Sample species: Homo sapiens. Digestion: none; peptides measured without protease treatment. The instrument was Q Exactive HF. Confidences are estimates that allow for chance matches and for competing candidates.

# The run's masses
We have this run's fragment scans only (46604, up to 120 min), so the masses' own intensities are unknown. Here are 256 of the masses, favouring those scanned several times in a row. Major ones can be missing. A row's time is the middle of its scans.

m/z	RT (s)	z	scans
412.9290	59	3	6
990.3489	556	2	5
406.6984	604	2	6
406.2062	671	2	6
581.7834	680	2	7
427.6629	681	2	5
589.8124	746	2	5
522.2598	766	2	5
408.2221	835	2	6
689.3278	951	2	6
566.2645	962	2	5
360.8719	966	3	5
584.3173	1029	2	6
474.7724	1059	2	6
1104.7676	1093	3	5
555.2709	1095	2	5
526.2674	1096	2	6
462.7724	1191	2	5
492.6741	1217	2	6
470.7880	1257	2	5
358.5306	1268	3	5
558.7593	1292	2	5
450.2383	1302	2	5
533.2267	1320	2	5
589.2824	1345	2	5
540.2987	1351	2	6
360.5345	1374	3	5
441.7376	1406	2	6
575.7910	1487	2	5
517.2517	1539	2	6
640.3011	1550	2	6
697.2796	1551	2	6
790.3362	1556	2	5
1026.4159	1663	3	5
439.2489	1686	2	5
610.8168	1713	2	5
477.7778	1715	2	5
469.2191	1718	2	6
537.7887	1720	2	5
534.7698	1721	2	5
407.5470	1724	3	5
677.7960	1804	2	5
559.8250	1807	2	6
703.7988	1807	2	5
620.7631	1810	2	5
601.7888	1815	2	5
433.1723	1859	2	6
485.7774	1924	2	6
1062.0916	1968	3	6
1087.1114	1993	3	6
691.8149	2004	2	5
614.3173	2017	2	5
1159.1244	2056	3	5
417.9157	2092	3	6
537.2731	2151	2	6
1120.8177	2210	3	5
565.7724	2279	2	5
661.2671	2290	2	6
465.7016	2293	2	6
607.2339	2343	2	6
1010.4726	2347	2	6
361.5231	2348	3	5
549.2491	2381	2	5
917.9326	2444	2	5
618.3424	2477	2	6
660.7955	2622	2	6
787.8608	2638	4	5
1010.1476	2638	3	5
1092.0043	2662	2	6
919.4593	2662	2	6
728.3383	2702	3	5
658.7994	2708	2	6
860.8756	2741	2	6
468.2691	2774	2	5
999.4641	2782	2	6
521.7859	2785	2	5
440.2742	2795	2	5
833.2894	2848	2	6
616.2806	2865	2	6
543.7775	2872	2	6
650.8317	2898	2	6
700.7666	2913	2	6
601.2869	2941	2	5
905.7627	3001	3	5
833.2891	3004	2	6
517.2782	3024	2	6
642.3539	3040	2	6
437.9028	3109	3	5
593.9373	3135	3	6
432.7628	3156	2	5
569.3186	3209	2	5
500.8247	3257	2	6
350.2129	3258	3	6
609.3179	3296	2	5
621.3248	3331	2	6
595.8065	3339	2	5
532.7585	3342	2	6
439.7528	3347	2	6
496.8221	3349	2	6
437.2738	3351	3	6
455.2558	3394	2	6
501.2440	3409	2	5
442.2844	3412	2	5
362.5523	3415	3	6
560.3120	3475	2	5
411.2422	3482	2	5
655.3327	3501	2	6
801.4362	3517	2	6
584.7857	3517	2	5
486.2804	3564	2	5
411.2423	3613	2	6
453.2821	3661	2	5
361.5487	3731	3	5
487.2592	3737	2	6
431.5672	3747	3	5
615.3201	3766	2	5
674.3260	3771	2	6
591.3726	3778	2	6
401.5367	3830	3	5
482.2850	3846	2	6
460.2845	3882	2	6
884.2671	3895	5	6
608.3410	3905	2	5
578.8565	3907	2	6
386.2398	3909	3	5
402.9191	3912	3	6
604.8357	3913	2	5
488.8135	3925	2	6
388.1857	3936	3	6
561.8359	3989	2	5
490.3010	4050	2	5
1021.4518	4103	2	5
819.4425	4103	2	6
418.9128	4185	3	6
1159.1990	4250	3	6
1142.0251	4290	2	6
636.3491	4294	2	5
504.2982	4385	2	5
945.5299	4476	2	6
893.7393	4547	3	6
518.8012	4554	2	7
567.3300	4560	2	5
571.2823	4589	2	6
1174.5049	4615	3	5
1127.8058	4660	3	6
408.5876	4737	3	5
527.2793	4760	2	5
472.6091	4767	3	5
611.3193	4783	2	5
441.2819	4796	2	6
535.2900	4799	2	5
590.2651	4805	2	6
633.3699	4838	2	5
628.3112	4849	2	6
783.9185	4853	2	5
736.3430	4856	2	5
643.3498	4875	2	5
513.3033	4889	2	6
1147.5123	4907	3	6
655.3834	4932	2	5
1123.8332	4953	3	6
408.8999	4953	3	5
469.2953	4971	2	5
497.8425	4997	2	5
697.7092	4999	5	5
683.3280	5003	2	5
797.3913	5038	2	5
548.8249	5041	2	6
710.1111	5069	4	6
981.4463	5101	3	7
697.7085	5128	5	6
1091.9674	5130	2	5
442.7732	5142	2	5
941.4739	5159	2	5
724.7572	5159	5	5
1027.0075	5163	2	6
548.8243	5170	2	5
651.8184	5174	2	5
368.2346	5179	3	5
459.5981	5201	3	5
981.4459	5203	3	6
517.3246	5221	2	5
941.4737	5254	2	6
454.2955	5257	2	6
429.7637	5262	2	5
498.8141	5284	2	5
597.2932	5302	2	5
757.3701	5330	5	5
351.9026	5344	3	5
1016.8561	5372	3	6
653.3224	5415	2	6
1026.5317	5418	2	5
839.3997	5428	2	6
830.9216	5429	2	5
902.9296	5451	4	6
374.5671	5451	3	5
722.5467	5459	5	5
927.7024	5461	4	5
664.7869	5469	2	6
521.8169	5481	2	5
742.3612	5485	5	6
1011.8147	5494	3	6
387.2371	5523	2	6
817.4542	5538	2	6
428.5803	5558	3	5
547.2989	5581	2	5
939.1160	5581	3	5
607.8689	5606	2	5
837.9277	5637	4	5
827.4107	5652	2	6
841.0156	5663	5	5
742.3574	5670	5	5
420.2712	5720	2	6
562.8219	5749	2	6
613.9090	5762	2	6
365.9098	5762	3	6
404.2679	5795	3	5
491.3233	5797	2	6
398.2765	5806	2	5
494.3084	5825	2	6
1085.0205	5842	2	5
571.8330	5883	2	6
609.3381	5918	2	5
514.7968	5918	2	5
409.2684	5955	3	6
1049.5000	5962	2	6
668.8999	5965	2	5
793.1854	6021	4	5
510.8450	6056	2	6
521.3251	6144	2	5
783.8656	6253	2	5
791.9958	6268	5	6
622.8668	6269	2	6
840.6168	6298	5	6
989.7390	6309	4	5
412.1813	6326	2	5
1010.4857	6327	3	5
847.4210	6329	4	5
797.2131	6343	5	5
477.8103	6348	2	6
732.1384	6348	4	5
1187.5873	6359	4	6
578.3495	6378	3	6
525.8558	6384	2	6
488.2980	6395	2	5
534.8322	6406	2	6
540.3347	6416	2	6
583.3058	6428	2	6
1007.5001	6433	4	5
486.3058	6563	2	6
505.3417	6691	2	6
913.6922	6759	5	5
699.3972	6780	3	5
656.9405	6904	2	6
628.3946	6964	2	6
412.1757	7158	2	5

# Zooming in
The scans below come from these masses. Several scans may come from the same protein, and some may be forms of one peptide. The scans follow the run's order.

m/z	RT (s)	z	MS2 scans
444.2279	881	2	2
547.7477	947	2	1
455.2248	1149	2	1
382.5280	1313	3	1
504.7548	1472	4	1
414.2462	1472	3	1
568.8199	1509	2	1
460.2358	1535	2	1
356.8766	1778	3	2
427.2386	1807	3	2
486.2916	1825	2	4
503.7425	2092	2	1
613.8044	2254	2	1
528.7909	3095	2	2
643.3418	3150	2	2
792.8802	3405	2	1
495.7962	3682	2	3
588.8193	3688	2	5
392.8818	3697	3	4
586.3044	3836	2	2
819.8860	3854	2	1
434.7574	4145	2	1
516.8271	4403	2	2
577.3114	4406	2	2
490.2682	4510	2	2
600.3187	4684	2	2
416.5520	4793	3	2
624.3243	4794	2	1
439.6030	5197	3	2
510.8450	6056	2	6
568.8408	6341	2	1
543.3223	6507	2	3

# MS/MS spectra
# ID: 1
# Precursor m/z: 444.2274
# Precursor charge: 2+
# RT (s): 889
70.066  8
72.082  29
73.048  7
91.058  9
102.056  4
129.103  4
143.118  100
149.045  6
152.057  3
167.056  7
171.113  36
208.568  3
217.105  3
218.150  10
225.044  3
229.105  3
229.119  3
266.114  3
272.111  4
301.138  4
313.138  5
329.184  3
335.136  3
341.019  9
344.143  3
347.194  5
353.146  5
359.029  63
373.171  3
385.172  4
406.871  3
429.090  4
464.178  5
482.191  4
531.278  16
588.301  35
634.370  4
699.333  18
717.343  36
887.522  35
Proposed peptide: AVEGPSEAK
Est. probability: 98%
Protein: Filamin-A (FLNA, P21333)
Annotated peaks:
a2: 143.118
b2: 171.113
y7: 717.343
y6: 588.301
imm(V): 72.082
y7-18: 699.333
y5: 531.278
y2: 218.150
imm(P): 70.066
y3: 347.194
imm(E): 102.056
y1-18: 129.103
internal PSEA: 385.172
y3-18: 329.184
internal VE: 229.119

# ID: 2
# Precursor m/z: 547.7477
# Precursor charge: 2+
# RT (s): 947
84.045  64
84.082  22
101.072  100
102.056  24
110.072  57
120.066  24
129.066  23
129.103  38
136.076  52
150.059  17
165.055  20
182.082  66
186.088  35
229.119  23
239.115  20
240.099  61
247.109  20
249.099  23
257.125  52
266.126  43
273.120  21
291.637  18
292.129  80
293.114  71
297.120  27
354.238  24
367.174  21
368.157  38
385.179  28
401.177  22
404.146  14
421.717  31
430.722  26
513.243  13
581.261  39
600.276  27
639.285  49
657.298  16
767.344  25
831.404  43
Proposed peptide: QQQQSGQQY
Est. probability: 99%
Protein: Frizzled-1 (FZD1, Q9UP38)
Annotated peaks:
a1: 101.072
y2-18: 292.129
y2-17: 293.114
y1: 182.082
imm(Q-17): 84.045
b2-17: 240.099
b2: 257.125
imm(Y): 136.076
b6-18: 639.285
b3-17: 368.157
internal GQ: 186.088
b5: 600.276
b7-18: 767.344
internal QQSG: 401.177
b3-18: 367.174
internal QSG: 273.120
b2-18: 239.115
b6: 657.298
b4: 513.243

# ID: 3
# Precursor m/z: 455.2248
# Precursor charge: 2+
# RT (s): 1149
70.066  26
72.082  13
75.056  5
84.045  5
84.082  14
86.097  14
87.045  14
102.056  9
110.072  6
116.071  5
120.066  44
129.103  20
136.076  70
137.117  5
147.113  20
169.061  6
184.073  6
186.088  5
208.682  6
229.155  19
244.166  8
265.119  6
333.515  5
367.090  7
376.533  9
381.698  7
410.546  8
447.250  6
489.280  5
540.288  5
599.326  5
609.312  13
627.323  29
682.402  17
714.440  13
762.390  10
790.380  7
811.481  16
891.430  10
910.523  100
Proposed peptide: TPRGAGSYT
Est. probability: 90%
Protein: Filamin-A (FLNA, P21333)
Annotated peaks:
imm(Y): 136.076
y1: 120.066
b7: 627.323
imm(P): 70.066
b7-18: 609.312
a8: 762.390
y1-18: 102.056
b8: 790.380
y2-18: 265.119
a7: 599.326
b6: 540.288
internal GAG: 186.088

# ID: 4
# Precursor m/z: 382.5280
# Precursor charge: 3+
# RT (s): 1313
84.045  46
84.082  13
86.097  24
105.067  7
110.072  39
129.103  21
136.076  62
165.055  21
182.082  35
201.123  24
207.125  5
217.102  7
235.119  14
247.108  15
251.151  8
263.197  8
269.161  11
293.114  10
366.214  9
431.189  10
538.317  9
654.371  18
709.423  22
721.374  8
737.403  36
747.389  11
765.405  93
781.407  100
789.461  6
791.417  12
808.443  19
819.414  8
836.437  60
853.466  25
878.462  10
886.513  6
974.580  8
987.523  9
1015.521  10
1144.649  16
Proposed peptide: HLRETQAQY
Est. probability: 99%
Protein: Neurabin-2 (PPP1R9B, Q96SB3)
Annotated peaks:
b6: 765.405
imm(Y): 136.076
b7: 836.437
imm(E-18): 84.045
imm(H): 110.072
a6: 737.403
y1: 182.082
imm(L/I): 86.097
a7: 808.443
b6-18: 747.389
y2-17: 293.114
b7-17: 819.414
b2: 251.151
Likely co-fragmented peptide: RPRQQDPHL (3+), giving y2 269.161, y3 366.214, b4 538.317, b6 781.407, b7 878.462, b8 1015.521

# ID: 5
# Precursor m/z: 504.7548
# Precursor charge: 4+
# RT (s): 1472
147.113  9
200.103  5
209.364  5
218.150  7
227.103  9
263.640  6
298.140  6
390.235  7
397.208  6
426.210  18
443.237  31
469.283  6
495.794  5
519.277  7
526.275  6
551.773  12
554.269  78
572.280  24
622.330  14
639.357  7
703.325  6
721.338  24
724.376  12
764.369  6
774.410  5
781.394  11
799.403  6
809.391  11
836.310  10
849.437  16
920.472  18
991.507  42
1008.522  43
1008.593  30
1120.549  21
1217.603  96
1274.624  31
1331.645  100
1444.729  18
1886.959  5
Proposed peptide: no peptide assigned

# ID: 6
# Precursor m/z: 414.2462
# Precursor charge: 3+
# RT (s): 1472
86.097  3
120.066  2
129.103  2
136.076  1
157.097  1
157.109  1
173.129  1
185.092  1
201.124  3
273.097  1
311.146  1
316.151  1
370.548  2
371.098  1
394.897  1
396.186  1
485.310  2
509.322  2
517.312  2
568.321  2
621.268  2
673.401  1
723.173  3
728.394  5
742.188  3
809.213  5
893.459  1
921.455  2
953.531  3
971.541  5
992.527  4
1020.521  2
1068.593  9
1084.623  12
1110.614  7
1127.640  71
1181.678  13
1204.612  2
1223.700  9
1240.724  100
Proposed peptide: RPASRGVTQRL
Est. probability: 90%
Protein: Cytospin-B (SPECC1, Q5M775)
Annotated peaks:
precursor: 1240.724
y10: 1084.623
b9: 953.531
imm(L/I): 86.097
y4: 517.312
y6: 673.401

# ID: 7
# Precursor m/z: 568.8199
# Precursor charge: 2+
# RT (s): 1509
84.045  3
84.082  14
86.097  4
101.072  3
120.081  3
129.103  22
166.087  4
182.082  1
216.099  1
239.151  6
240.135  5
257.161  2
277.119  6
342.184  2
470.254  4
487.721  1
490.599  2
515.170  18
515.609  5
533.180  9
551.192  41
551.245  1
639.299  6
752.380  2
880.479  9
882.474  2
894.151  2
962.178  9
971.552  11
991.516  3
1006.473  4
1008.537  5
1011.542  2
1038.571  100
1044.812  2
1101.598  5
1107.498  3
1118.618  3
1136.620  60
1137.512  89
Proposed peptide: KQKISKEEF
Est. probability: 65%
Runners-up: KQLKDKTEF, 25%
The fragments do not clearly separate these candidates.
Protein: Transcriptional adapter 1 (TADA1, Q96BN2), if the peptide is right
Annotated peaks, taking the likeliest candidate:
imm(K-17): 84.082
b8: 971.552
y7: 880.479
y5: 639.299
y2-18: 277.119
b2-18: 239.151
b2-17: 240.135
y8: 1008.537
imm(L/I): 86.097
y1: 166.087
imm(F): 120.081
imm(Q): 101.072
imm(E-18): 84.045
y8-17: 991.516
y6: 752.380
b2: 257.161

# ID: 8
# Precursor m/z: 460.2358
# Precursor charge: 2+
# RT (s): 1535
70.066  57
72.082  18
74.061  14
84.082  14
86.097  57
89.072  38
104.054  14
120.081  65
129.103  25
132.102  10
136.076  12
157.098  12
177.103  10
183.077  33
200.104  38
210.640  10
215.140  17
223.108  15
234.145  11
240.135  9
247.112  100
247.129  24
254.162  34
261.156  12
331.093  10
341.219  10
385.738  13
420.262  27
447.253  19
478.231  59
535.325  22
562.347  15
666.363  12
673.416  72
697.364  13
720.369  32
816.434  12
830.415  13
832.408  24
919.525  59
Proposed peptide: AQNKPTGFG
Est. probability: 90%
Protein: Nuclear pore complex protein Nup98-Nup96 (NUP98, P52948)
Annotated peaks:
imm(F): 120.081
y5: 478.231
imm(P): 70.066
b2: 200.104
b2-17: 183.077
y7: 720.369
y2: 223.108
imm(K-17): 84.082
imm(T): 74.061
y8-18: 830.415
b7: 697.364

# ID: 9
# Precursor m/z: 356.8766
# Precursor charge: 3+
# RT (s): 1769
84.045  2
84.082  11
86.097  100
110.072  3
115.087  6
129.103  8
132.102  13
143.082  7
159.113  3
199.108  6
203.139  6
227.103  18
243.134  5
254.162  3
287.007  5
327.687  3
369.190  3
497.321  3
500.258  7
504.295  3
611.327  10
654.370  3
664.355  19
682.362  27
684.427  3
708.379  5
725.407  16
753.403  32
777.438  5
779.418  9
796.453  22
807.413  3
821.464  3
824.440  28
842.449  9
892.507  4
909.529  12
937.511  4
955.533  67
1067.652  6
Proposed peptide: PRDNKAAALL
Est. probability: 99%
Protein: Cyclin-D1-binding protein 1 (CCNDBP1, O95273)
Annotated peaks:
imm(L/I): 86.097
b7: 753.403
b8: 824.440
b6: 682.362
b6-18: 664.355
a7: 725.407
y1: 132.102
imm(K-17): 84.082
b5: 611.327
internal AA: 143.082
internal AA-28: 115.087
b8-17: 807.413
b3: 369.190
b2: 254.162
a6: 654.370

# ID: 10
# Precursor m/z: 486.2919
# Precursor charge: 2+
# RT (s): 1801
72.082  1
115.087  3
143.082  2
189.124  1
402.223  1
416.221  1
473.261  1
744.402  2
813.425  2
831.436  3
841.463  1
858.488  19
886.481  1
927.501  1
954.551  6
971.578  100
Proposed peptide: RVRVSGQGL
Est. probability: 25%
Protein: Filamin-A (FLNA, P21333), if the peptide is right
Annotated peaks:
precursor: 971.578
imm(V): 72.082
y2: 189.124

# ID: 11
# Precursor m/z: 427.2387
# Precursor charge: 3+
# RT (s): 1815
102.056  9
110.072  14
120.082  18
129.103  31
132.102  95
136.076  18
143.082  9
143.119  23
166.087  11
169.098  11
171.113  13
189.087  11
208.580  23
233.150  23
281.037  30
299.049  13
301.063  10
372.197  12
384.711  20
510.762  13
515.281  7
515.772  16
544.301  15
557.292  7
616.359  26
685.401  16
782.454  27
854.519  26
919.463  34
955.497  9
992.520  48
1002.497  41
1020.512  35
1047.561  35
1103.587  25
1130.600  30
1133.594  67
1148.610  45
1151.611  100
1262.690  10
Proposed peptide: KPRSFKSTDTL
Est. probability: 90%
Protein: Jerky protein homolog-like (JRKL, Q9Y4A0)
Annotated peaks:
y10: 1151.611
y1: 132.102
y10-18: 1133.594
b10: 1148.610
b9: 1047.561
b10-18: 1130.600
b5: 616.359
y2: 233.150
imm(F): 120.082
b9-17^2+: 515.772
internal ST: 189.087
b9-18^2+: 515.281

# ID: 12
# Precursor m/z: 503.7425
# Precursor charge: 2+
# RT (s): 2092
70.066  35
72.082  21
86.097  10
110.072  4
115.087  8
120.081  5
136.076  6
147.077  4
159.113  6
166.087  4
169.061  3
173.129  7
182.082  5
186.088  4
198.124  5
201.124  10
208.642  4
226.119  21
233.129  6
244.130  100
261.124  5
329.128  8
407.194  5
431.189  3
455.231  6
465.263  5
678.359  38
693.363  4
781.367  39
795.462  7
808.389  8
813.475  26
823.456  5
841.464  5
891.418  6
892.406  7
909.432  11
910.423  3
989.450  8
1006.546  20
Proposed peptide: PQCPSGRVY
Est. probability: 99%
Protein: Proteasomal ubiquitin receptor ADRM1 (ADRM1, Q16186)
Annotated peaks:
y7: 781.367
y6: 678.359
imm(P): 70.066
imm(V): 72.082
b2: 226.119
y8: 909.432
b3: 329.128
y8-17: 892.406
y8-18: 891.418
imm(Y): 136.076
a2: 198.124
y1: 182.082

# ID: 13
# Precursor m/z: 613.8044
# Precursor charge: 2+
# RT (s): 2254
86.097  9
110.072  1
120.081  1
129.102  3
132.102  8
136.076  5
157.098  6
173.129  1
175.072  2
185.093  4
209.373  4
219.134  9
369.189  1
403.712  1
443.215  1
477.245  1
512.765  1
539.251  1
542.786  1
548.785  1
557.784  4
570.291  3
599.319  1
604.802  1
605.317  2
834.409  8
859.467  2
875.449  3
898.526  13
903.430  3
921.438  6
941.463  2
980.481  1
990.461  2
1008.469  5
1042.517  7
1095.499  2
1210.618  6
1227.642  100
Proposed peptide: SPTQRTYSSSL
Est. probability: 99%
Protein: Ladinin-1 (LAD1, O00515)
Annotated peaks:
y2: 219.134
imm(L/I): 86.097
b7: 834.409
y1: 132.102
y9: 1042.517
b8: 921.438
a2: 157.098
b9: 1008.469
imm(Y): 136.076
b2: 185.093
b5: 570.291
b8-18: 903.430
b10: 1095.499
y8: 941.463
b9-18: 990.461
a9: 980.481
y9-18^2+: 512.765
precursor-18^2+: 604.802
b10-18^2+: 539.251

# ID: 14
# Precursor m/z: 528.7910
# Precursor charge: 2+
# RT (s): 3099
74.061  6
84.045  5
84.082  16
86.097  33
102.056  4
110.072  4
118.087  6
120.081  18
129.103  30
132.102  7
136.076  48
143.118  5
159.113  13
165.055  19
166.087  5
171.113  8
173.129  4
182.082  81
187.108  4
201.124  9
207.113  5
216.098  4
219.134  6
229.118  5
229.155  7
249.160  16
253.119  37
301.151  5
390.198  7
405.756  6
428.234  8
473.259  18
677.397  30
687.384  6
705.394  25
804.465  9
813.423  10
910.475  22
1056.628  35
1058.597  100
Proposed peptide: YLKNSVVAY
Est. probability: 90%
Protein: Transcriptional adapter 1 (TADA1, Q96BN2)
Annotated peaks:
y1: 182.082
imm(Y): 136.076
y2: 253.119
imm(L/I): 86.097
a6: 677.397
b6: 705.394
imm(K-17): 84.082
a2: 249.160
b7: 804.465
b6-18: 687.384
internal NSV: 301.151

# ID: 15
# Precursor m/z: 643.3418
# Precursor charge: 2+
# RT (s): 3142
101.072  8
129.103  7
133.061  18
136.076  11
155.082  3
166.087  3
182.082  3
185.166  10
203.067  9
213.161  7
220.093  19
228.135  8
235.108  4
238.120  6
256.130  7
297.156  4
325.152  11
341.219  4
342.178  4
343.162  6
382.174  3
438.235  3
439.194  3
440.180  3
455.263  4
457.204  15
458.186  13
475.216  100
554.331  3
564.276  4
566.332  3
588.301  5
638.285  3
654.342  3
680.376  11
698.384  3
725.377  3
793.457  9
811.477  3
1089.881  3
Proposed peptide: LVQGGVGSLPGTSN
Est. probability: 99%
Protein: Lamina-associated polypeptide 2, isoform alpha (TMPO, P42166)
Annotated peaks:
y5: 475.216
y2: 220.093
y1: 133.061
y5-18: 457.204
y5-17: 458.186
b8-18: 680.376
a2: 185.166
b9-18: 793.457
y2-17: 203.067
internal VQ: 228.135
imm(Q): 101.072
b2: 213.161
internal PGT: 256.130
internal PGTS: 343.162
internal PGT-18: 238.120
y6: 588.301
b5: 455.263
b3: 341.219
internal VQGG: 342.178
b5-17: 438.235
b9: 811.477
b6: 554.331
internal PG: 155.082
b8: 698.384

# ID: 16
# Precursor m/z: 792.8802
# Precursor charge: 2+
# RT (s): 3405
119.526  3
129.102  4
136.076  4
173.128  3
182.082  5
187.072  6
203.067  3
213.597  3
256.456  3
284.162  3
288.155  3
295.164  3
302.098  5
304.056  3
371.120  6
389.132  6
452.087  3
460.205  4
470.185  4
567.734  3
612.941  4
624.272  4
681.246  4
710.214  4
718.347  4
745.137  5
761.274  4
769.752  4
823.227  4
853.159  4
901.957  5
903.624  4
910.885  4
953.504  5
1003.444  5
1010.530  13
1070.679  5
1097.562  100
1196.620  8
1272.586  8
Proposed peptide: GEDSVSGSQRISSIY
Est. probability: 99%
Protein: Structural maintenance of chromosomes protein 1A (SMC1A, Q14683)
Annotated peaks:
y10: 1097.562
y9: 1010.530
y11: 1196.620
b13-18: 1272.586
b4-18: 371.120
b2: 187.072
b4: 389.132
b10: 1003.444
y1: 182.082
b3: 302.098
y8: 953.504
b5-18: 470.185
imm(Y): 136.076
internal DS: 203.067
internal ISS: 288.155
y2: 295.164

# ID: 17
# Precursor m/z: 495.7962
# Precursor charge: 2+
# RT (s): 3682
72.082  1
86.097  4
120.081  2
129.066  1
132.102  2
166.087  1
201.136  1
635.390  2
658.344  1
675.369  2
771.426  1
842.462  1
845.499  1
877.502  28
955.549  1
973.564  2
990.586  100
Proposed peptide: GAARYRLAL
Est. probability: 90%
Protein: Lymphocyte antigen 75 (LY75, O60449)
Annotated peaks:
precursor: 990.586
imm(L/I): 86.097
b6: 675.369
y1: 132.102
y5: 635.390
b2: 129.066
y7-17: 845.499
b7-17: 771.426
b6-17: 658.344
b8-17: 842.462

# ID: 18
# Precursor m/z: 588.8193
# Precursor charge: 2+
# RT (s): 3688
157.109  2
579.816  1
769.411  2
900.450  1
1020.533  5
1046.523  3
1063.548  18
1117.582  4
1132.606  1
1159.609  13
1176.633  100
Proposed peptide: RPTFRQMQL
Est. probability: 60%
Protein: Filamin-A (FLNA, P21333) (or a close relative), if the peptide is right
Annotated peaks:
precursor: 1176.633
y8: 1020.533
b6-17: 769.411
precursor-18^2+: 579.816
b7-17: 900.450

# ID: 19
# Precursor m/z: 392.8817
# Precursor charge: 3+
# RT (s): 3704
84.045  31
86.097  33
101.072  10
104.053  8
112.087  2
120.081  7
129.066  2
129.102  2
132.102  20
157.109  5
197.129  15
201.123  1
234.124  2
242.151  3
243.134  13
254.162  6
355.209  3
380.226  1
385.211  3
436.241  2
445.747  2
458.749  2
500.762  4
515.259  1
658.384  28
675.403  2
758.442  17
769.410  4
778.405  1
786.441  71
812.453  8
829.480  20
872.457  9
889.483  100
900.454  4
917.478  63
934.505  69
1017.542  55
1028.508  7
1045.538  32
Proposed peptide: RPTFRQMQL
Est. probability: 99%
Protein: Filamin-A (FLNA, P21333) (or a close relative)
Annotated peaks:
a7: 889.483
b6: 786.441
b7: 917.478
a8: 1017.542
imm(L/I): 86.097
b8: 1045.538
imm(Q-17): 84.045
b5: 658.384
y1: 132.102
a6: 758.442
y2-17: 243.134
imm(Q): 101.072
imm(M): 104.053
b8-17: 1028.508
imm(F): 120.081
b2: 254.162
b7-17: 900.454
b6-17: 769.410
b3: 355.209
b6-17^2+: 385.211
y2-18: 242.151
imm(R-17): 112.087

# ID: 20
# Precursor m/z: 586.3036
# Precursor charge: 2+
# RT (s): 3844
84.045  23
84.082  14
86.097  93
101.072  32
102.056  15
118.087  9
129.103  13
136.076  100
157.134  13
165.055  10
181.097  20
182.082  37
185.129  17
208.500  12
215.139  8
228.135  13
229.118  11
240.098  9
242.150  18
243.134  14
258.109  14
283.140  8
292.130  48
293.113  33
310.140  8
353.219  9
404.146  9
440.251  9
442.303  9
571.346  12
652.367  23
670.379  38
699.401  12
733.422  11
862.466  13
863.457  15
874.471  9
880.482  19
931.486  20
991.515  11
Proposed peptide: YQKSLLEQY
Est. probability: 99%
Protein: Beta-glucuronidase (GUSB, P08236)
Annotated peaks:
imm(Y): 136.076
imm(L/I): 86.097
b2: 292.130
y1: 182.082
y2-17: 293.113
imm(Q): 101.072
imm(E-18): 84.045
y7: 880.482
y7-17: 863.457
imm(E): 102.056
internal EQ: 258.109
internal LE: 243.134
imm(K-17): 84.082
b7: 862.466
b6: 733.422
y8-17: 991.515
internal KSLL: 442.303
internal EQ-18: 240.098
internal LE-28: 215.139
y2: 310.140

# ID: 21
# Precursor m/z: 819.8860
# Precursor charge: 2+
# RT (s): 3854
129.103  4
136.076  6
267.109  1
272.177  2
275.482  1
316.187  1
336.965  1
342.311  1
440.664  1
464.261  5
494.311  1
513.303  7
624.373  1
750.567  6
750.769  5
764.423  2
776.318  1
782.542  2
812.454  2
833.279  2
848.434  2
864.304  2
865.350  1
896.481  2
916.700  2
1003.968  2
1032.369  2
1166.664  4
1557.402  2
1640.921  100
Proposed peptide: no confident match

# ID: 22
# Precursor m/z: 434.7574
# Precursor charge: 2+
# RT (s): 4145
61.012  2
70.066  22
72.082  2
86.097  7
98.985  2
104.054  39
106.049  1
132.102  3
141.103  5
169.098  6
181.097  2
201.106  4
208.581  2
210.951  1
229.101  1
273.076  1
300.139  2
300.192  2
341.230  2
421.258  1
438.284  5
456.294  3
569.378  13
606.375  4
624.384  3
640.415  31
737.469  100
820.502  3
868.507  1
Proposed peptide: MPALRPAL
Est. probability: 99%
Protein: NBPF family member NBPF26 (NBPF26, B4DH59) (or a close relative)
Annotated peaks:
y7: 737.469
imm(M): 104.054
y6: 640.415
imm(P): 70.066
y5: 569.378
imm(L/I): 86.097
internal PA: 169.098
internal PA-28: 141.103
y4-18: 438.284
internal PALRPA: 606.375
a2: 201.106
y4: 456.294
y1: 132.102
internal ALR: 341.230
y3: 300.192
b3: 300.139
precursor: 868.507
b2: 229.101

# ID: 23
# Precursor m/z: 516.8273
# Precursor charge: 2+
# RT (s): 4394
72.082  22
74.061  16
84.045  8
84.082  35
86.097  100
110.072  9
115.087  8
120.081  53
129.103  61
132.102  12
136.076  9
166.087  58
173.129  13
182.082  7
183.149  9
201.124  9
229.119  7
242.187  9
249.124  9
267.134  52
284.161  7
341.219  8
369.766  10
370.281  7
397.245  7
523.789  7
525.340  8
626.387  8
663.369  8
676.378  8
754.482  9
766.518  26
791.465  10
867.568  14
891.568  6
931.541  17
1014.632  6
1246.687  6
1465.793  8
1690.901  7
Proposed peptide: KIKPVSLTF
Est. probability: 99%
Protein: Lymphocyte antigen 75 (LY75, O60449)
Annotated peaks:
imm(L/I): 86.097
y1: 166.087
imm(F): 120.081
y2: 267.134
imm(K-17): 84.082
b7: 766.518
imm(V): 72.082
imm(T): 74.061
b8: 867.568
internal SL-28: 173.129
y7: 791.465
y2-18: 249.124
internal SL: 201.124
b2: 242.187
y6: 663.369
internal PVS: 284.161
b3: 370.281
internal PVSL: 397.245

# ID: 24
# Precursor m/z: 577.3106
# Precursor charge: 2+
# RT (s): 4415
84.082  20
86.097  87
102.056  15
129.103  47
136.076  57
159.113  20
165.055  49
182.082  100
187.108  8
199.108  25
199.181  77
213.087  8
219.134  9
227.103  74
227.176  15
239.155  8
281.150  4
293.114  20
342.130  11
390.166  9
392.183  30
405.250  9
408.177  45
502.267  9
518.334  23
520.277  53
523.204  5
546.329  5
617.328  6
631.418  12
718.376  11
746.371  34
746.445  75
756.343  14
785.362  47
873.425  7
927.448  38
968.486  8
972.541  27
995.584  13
Proposed peptide: LIKYLDPEY
Est. probability: 99%
Protein: Dynactin subunit 3 (DCTN3, O75935)
Annotated peaks:
y1: 182.082
imm(L/I): 86.097
a2: 199.181
b6: 746.445
internal PE: 227.103
imm(Y): 136.076
internal KYLD: 520.277
y3: 408.177
y7: 927.448
internal YLD: 392.183
b8: 972.541
internal PE-28: 199.108
b4: 518.334
imm(K-17): 84.082
y2-18: 293.114
b2: 227.176
imm(E): 102.056
b5: 631.418
internal DPE: 342.130
internal IKY: 405.250
y3-18: 390.166
internal DP: 213.087
y4: 523.204

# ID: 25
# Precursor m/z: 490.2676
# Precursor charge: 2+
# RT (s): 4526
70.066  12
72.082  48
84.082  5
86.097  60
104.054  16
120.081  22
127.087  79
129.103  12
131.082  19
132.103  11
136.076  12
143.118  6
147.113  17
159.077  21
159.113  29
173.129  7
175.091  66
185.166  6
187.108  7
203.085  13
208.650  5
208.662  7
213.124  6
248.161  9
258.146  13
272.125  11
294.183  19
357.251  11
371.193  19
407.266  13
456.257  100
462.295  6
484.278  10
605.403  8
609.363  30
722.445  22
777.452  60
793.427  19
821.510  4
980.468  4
Proposed peptide: AMGDVVIFK
Est. probability: 99%
Protein: Protein TASOR (TASOR, Q9UK61)
Annotated peaks:
a2: 175.091
y7: 777.452
imm(L/I): 86.097
imm(V): 72.082
imm(F): 120.081
internal GDVV: 371.193
y2: 294.183
y1: 147.113
imm(M): 104.054
b2: 203.085
y3: 407.266
y1-18: 129.103
internal GDV: 272.125
y5: 605.403
imm(K-17): 84.082

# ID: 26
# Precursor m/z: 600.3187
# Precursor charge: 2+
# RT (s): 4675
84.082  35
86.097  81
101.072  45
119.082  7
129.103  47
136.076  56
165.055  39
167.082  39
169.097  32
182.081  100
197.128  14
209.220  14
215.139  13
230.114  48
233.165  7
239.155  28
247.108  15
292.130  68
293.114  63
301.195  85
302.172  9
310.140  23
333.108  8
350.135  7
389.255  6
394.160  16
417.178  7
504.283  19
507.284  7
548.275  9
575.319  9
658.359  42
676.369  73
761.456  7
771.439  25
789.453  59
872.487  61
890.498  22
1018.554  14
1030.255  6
Proposed peptide: KLFDATLTQY
Est. probability: 99%
Protein: Tetratricopeptide repeat protein 38 (TTC38, Q5R3I4)
Annotated peaks:
y1: 182.081
imm(L/I): 86.097
b6: 676.369
y2-18: 292.130
y2-17: 293.114
b8-18: 872.487
b7: 789.453
imm(Y): 136.076
internal TQ: 230.114
imm(Q): 101.072
b6-18: 658.359
imm(K-17): 84.082
b7-18: 771.439
y2: 310.140
b8: 890.498
b4: 504.283
y3-17: 394.160
b9: 1018.554
internal TL-18: 197.128
internal TL: 215.139
b5: 575.319
a7: 761.456
b3: 389.255

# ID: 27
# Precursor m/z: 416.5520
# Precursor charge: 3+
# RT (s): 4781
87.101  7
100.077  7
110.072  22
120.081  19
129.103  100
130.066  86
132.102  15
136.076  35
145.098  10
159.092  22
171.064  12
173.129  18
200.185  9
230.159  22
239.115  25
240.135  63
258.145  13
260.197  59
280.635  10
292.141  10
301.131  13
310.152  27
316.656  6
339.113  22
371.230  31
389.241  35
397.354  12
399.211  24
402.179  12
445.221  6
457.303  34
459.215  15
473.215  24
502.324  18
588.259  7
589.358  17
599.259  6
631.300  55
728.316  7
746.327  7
Proposed peptide: ATHYWSLEKL
Est. probability: 99%
Protein: Kinesin-like protein KIF1B (KIF1B, O60333)
Annotated peaks:
y2: 260.197
imm(Y): 136.076
y3: 389.241
y3-18: 371.230
b3: 310.152
b4: 473.215
imm(H): 110.072
imm(W): 159.092
y4: 502.324
y5: 589.358
y1: 132.102
internal THY: 402.179
b3-18: 292.141
a2: 145.098
b6-18: 728.316
internal THYW: 588.259
b6: 746.327
a4: 445.221

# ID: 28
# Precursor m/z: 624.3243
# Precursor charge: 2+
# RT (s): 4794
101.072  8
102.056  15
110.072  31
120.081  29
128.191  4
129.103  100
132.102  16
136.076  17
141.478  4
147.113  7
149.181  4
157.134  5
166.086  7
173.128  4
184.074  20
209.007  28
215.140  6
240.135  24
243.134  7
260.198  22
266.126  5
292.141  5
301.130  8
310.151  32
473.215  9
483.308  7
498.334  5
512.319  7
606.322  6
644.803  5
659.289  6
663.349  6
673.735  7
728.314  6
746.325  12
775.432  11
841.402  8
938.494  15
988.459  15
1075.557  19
The same neutral mass as scan 27, at another charge and at about the same time. Recurring here: that scan's b3, b4, b6, y1 and y2.
Proposed peptide: ATHYWSLEKL
Est. probability: 99%
Protein: Kinesin-like protein KIF1B (KIF1B, O60333)
Annotated peaks:
b3: 310.151
imm(H): 110.072
y2: 260.198
y8: 1075.557
imm(Y): 136.076
y1: 132.102
imm(E): 102.056
b8: 988.459
y7: 938.494
b6: 746.325
y6: 775.432
b4: 473.215
b7-18: 841.402
internal HY: 301.130
internal LE: 243.134
internal LE-28: 215.140
b6-18: 728.314
b5: 659.289
b3-18: 292.141

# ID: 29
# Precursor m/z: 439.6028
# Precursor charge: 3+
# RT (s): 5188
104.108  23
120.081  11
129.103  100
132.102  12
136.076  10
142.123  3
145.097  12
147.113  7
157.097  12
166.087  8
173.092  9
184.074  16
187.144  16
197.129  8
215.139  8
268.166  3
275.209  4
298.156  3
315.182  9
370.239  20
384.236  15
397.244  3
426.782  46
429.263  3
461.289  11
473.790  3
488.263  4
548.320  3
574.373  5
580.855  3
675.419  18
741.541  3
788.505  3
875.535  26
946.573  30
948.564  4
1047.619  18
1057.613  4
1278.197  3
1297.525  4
Proposed peptide: GVLTASLTIWKK
Est. probability: 99%
Protein: Apoptosis regulator BAX (BAX, Q07812)
Annotated peaks:
a2: 129.103
y8: 946.573
y7: 875.535
y9: 1047.619
y5: 675.419
internal LT-28: 187.144
b2: 157.097
internal TA-28: 145.097
y3: 461.289
internal TA: 173.092
internal WK: 315.182
internal LT: 215.139
internal LT-18: 197.129
y1: 147.113
y4: 574.373
y2: 275.209
y6: 788.505
y8^2+: 473.790
y10^2+: 580.855
y7-18^2+: 429.263

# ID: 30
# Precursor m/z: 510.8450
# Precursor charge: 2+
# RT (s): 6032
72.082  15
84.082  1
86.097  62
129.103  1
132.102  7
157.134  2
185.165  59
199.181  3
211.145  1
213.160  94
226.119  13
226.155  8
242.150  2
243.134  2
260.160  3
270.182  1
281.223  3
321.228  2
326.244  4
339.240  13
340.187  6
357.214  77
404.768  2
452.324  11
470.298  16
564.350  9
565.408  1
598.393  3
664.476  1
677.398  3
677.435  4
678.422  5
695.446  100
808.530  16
Proposed peptide: VLIPKLPQL
Est. probability: 99%
Protein: ORM1-like protein 3 (ORMDL3, Q8N138)
Annotated peaks:
y6: 695.446
b2: 213.160
y3: 357.214
imm(L/I): 86.097
a2: 185.165
y7: 808.530
y4: 470.298
imm(V): 72.082
internal IPK: 339.240
internal PQ: 226.119
internal LIPK: 452.324
internal PKLPQ: 564.350
internal PK: 226.155
y1: 132.102
y3-17: 340.187
y6-17: 678.422
b3: 326.244
y2: 260.160
y5: 598.393
y7^2+: 404.768
y2-17: 243.134
y2-18: 242.150
internal IP: 211.145
imm(K-17): 84.082
b6: 664.476

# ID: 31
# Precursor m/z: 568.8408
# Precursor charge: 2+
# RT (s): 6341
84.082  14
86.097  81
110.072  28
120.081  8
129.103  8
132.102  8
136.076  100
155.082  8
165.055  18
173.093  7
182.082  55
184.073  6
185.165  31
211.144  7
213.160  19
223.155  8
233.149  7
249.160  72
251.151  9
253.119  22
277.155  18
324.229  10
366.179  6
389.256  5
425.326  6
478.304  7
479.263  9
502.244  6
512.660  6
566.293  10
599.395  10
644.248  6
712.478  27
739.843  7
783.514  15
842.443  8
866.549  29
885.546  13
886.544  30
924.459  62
Proposed peptide: KLFPLLATAY
Est. probability: 99%
Protein: Peroxisomal acyl-coenzyme A oxidase 1 (ACOX1, Q15067)
Annotated peaks:
imm(Y): 136.076
imm(L/I): 86.097
y1: 182.082
b8-18: 866.549
b6: 712.478
y2: 253.119
b7: 783.514
imm(K-17): 84.082
b5: 599.395
internal PLL: 324.229
imm(F): 120.081
internal AT-18: 155.082
b9^2+: 478.304
internal PL: 211.144
internal AT: 173.093
b3: 389.256

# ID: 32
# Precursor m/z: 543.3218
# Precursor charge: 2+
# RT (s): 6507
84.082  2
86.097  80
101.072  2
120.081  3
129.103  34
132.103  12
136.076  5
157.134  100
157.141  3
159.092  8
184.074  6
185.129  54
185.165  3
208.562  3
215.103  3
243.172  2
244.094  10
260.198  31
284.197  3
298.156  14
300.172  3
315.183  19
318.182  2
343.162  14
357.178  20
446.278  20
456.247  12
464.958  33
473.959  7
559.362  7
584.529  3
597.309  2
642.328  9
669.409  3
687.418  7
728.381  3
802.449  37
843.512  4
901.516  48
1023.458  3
Proposed peptide: ALVDQLWKL
Est. probability: 99%
Protein: Transcription initiation factor TFIID subunit 2 (TAF2, Q6P1X5)
Annotated peaks:
a2: 157.134
imm(L/I): 86.097
b2: 185.129
y7: 901.516
y6: 802.449
y2: 260.198
internal DQL: 357.178
y3: 446.278
internal WK: 315.183
internal VDQ: 343.162
internal LVDQ: 456.247
y1: 132.103
internal DQ: 244.094
imm(W): 159.092
y4: 559.362
y5: 687.418
internal LW: 300.172
b3: 284.197
internal VD: 215.103
y2-17: 243.172
imm(Q): 101.072
imm(K-17): 84.082

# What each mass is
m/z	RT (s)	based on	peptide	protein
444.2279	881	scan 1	AVEGPSEAK	FLNA
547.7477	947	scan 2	QQQQSGQQY	FZD1
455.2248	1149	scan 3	TPRGAGSYT	FLNA
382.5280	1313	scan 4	HLRETQAQY	PPP1R9B
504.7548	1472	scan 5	unknown	-
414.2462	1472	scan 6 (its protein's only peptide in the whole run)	RPASRGVTQRL	SPECC1 (rests on one peptide)
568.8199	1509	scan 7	KQKISKEEF (uncertain)	TADA1, if the peptide is right
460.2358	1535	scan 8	AQNKPTGFG	NUP98
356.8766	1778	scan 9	PRDNKAAALL	CCNDBP1
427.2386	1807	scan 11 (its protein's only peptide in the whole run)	KPRSFKSTDTL	JRKL (rests on one peptide)
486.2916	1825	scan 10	RVRVSGQGL (only a guess)	FLNA, if the peptide is right
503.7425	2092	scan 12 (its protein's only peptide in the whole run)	PQCPSGRVY	ADRM1 (rests on one peptide)
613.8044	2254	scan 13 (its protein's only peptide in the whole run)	SPTQRTYSSSL	LAD1 (rests on one peptide)
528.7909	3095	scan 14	YLKNSVVAY	TADA1
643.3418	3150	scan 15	LVQGGVGSLPGTSN	TMPO
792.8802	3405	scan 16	GEDSVSGSQRISSIY	SMC1A
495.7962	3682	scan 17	GAARYRLAL	LY75
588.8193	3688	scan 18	RPTFRQMQL (uncertain)	FLNA (or a close relative), if the peptide is right
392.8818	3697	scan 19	RPTFRQMQL	FLNA (or a close relative)
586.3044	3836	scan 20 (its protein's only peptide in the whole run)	YQKSLLEQY	GUSB (rests on one peptide)
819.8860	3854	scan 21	unknown	-
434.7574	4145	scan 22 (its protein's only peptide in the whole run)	MPALRPAL	NBPF26 (or a close relative) (rests on one peptide)
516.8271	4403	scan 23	KIKPVSLTF	LY75
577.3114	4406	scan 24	LIKYLDPEY	DCTN3
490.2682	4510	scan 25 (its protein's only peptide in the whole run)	AMGDVVIFK	TASOR (rests on one peptide)
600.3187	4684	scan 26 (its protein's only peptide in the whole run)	KLFDATLTQY	TTC38 (rests on one peptide)
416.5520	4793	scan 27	ATHYWSLEKL	KIF1B
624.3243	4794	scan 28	ATHYWSLEKL	KIF1B
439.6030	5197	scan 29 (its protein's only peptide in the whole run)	GVLTASLTIWKK	BAX (rests on one peptide)
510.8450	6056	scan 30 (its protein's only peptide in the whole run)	VLIPKLPQL	ORMDL3 (rests on one peptide)
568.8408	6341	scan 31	KLFPLLATAY	ACOX1
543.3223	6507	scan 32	ALVDQLWKL	TAF2

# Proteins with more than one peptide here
- Scans 1, 3 and 19: 3 peptides of Filamin-A (FLNA, P21333). These scans cover residues 96-104, 839-847 and 1391-1399 of its 2647 residues. 1 of the peptides could also come from a close relative. Scans 10 and 18 may belong here too.
- Scans 17 and 23: 2 peptides of Lymphocyte antigen 75 (LY75, O60449). These scans cover residues 117-125 and 965-973 of its 1722 residues.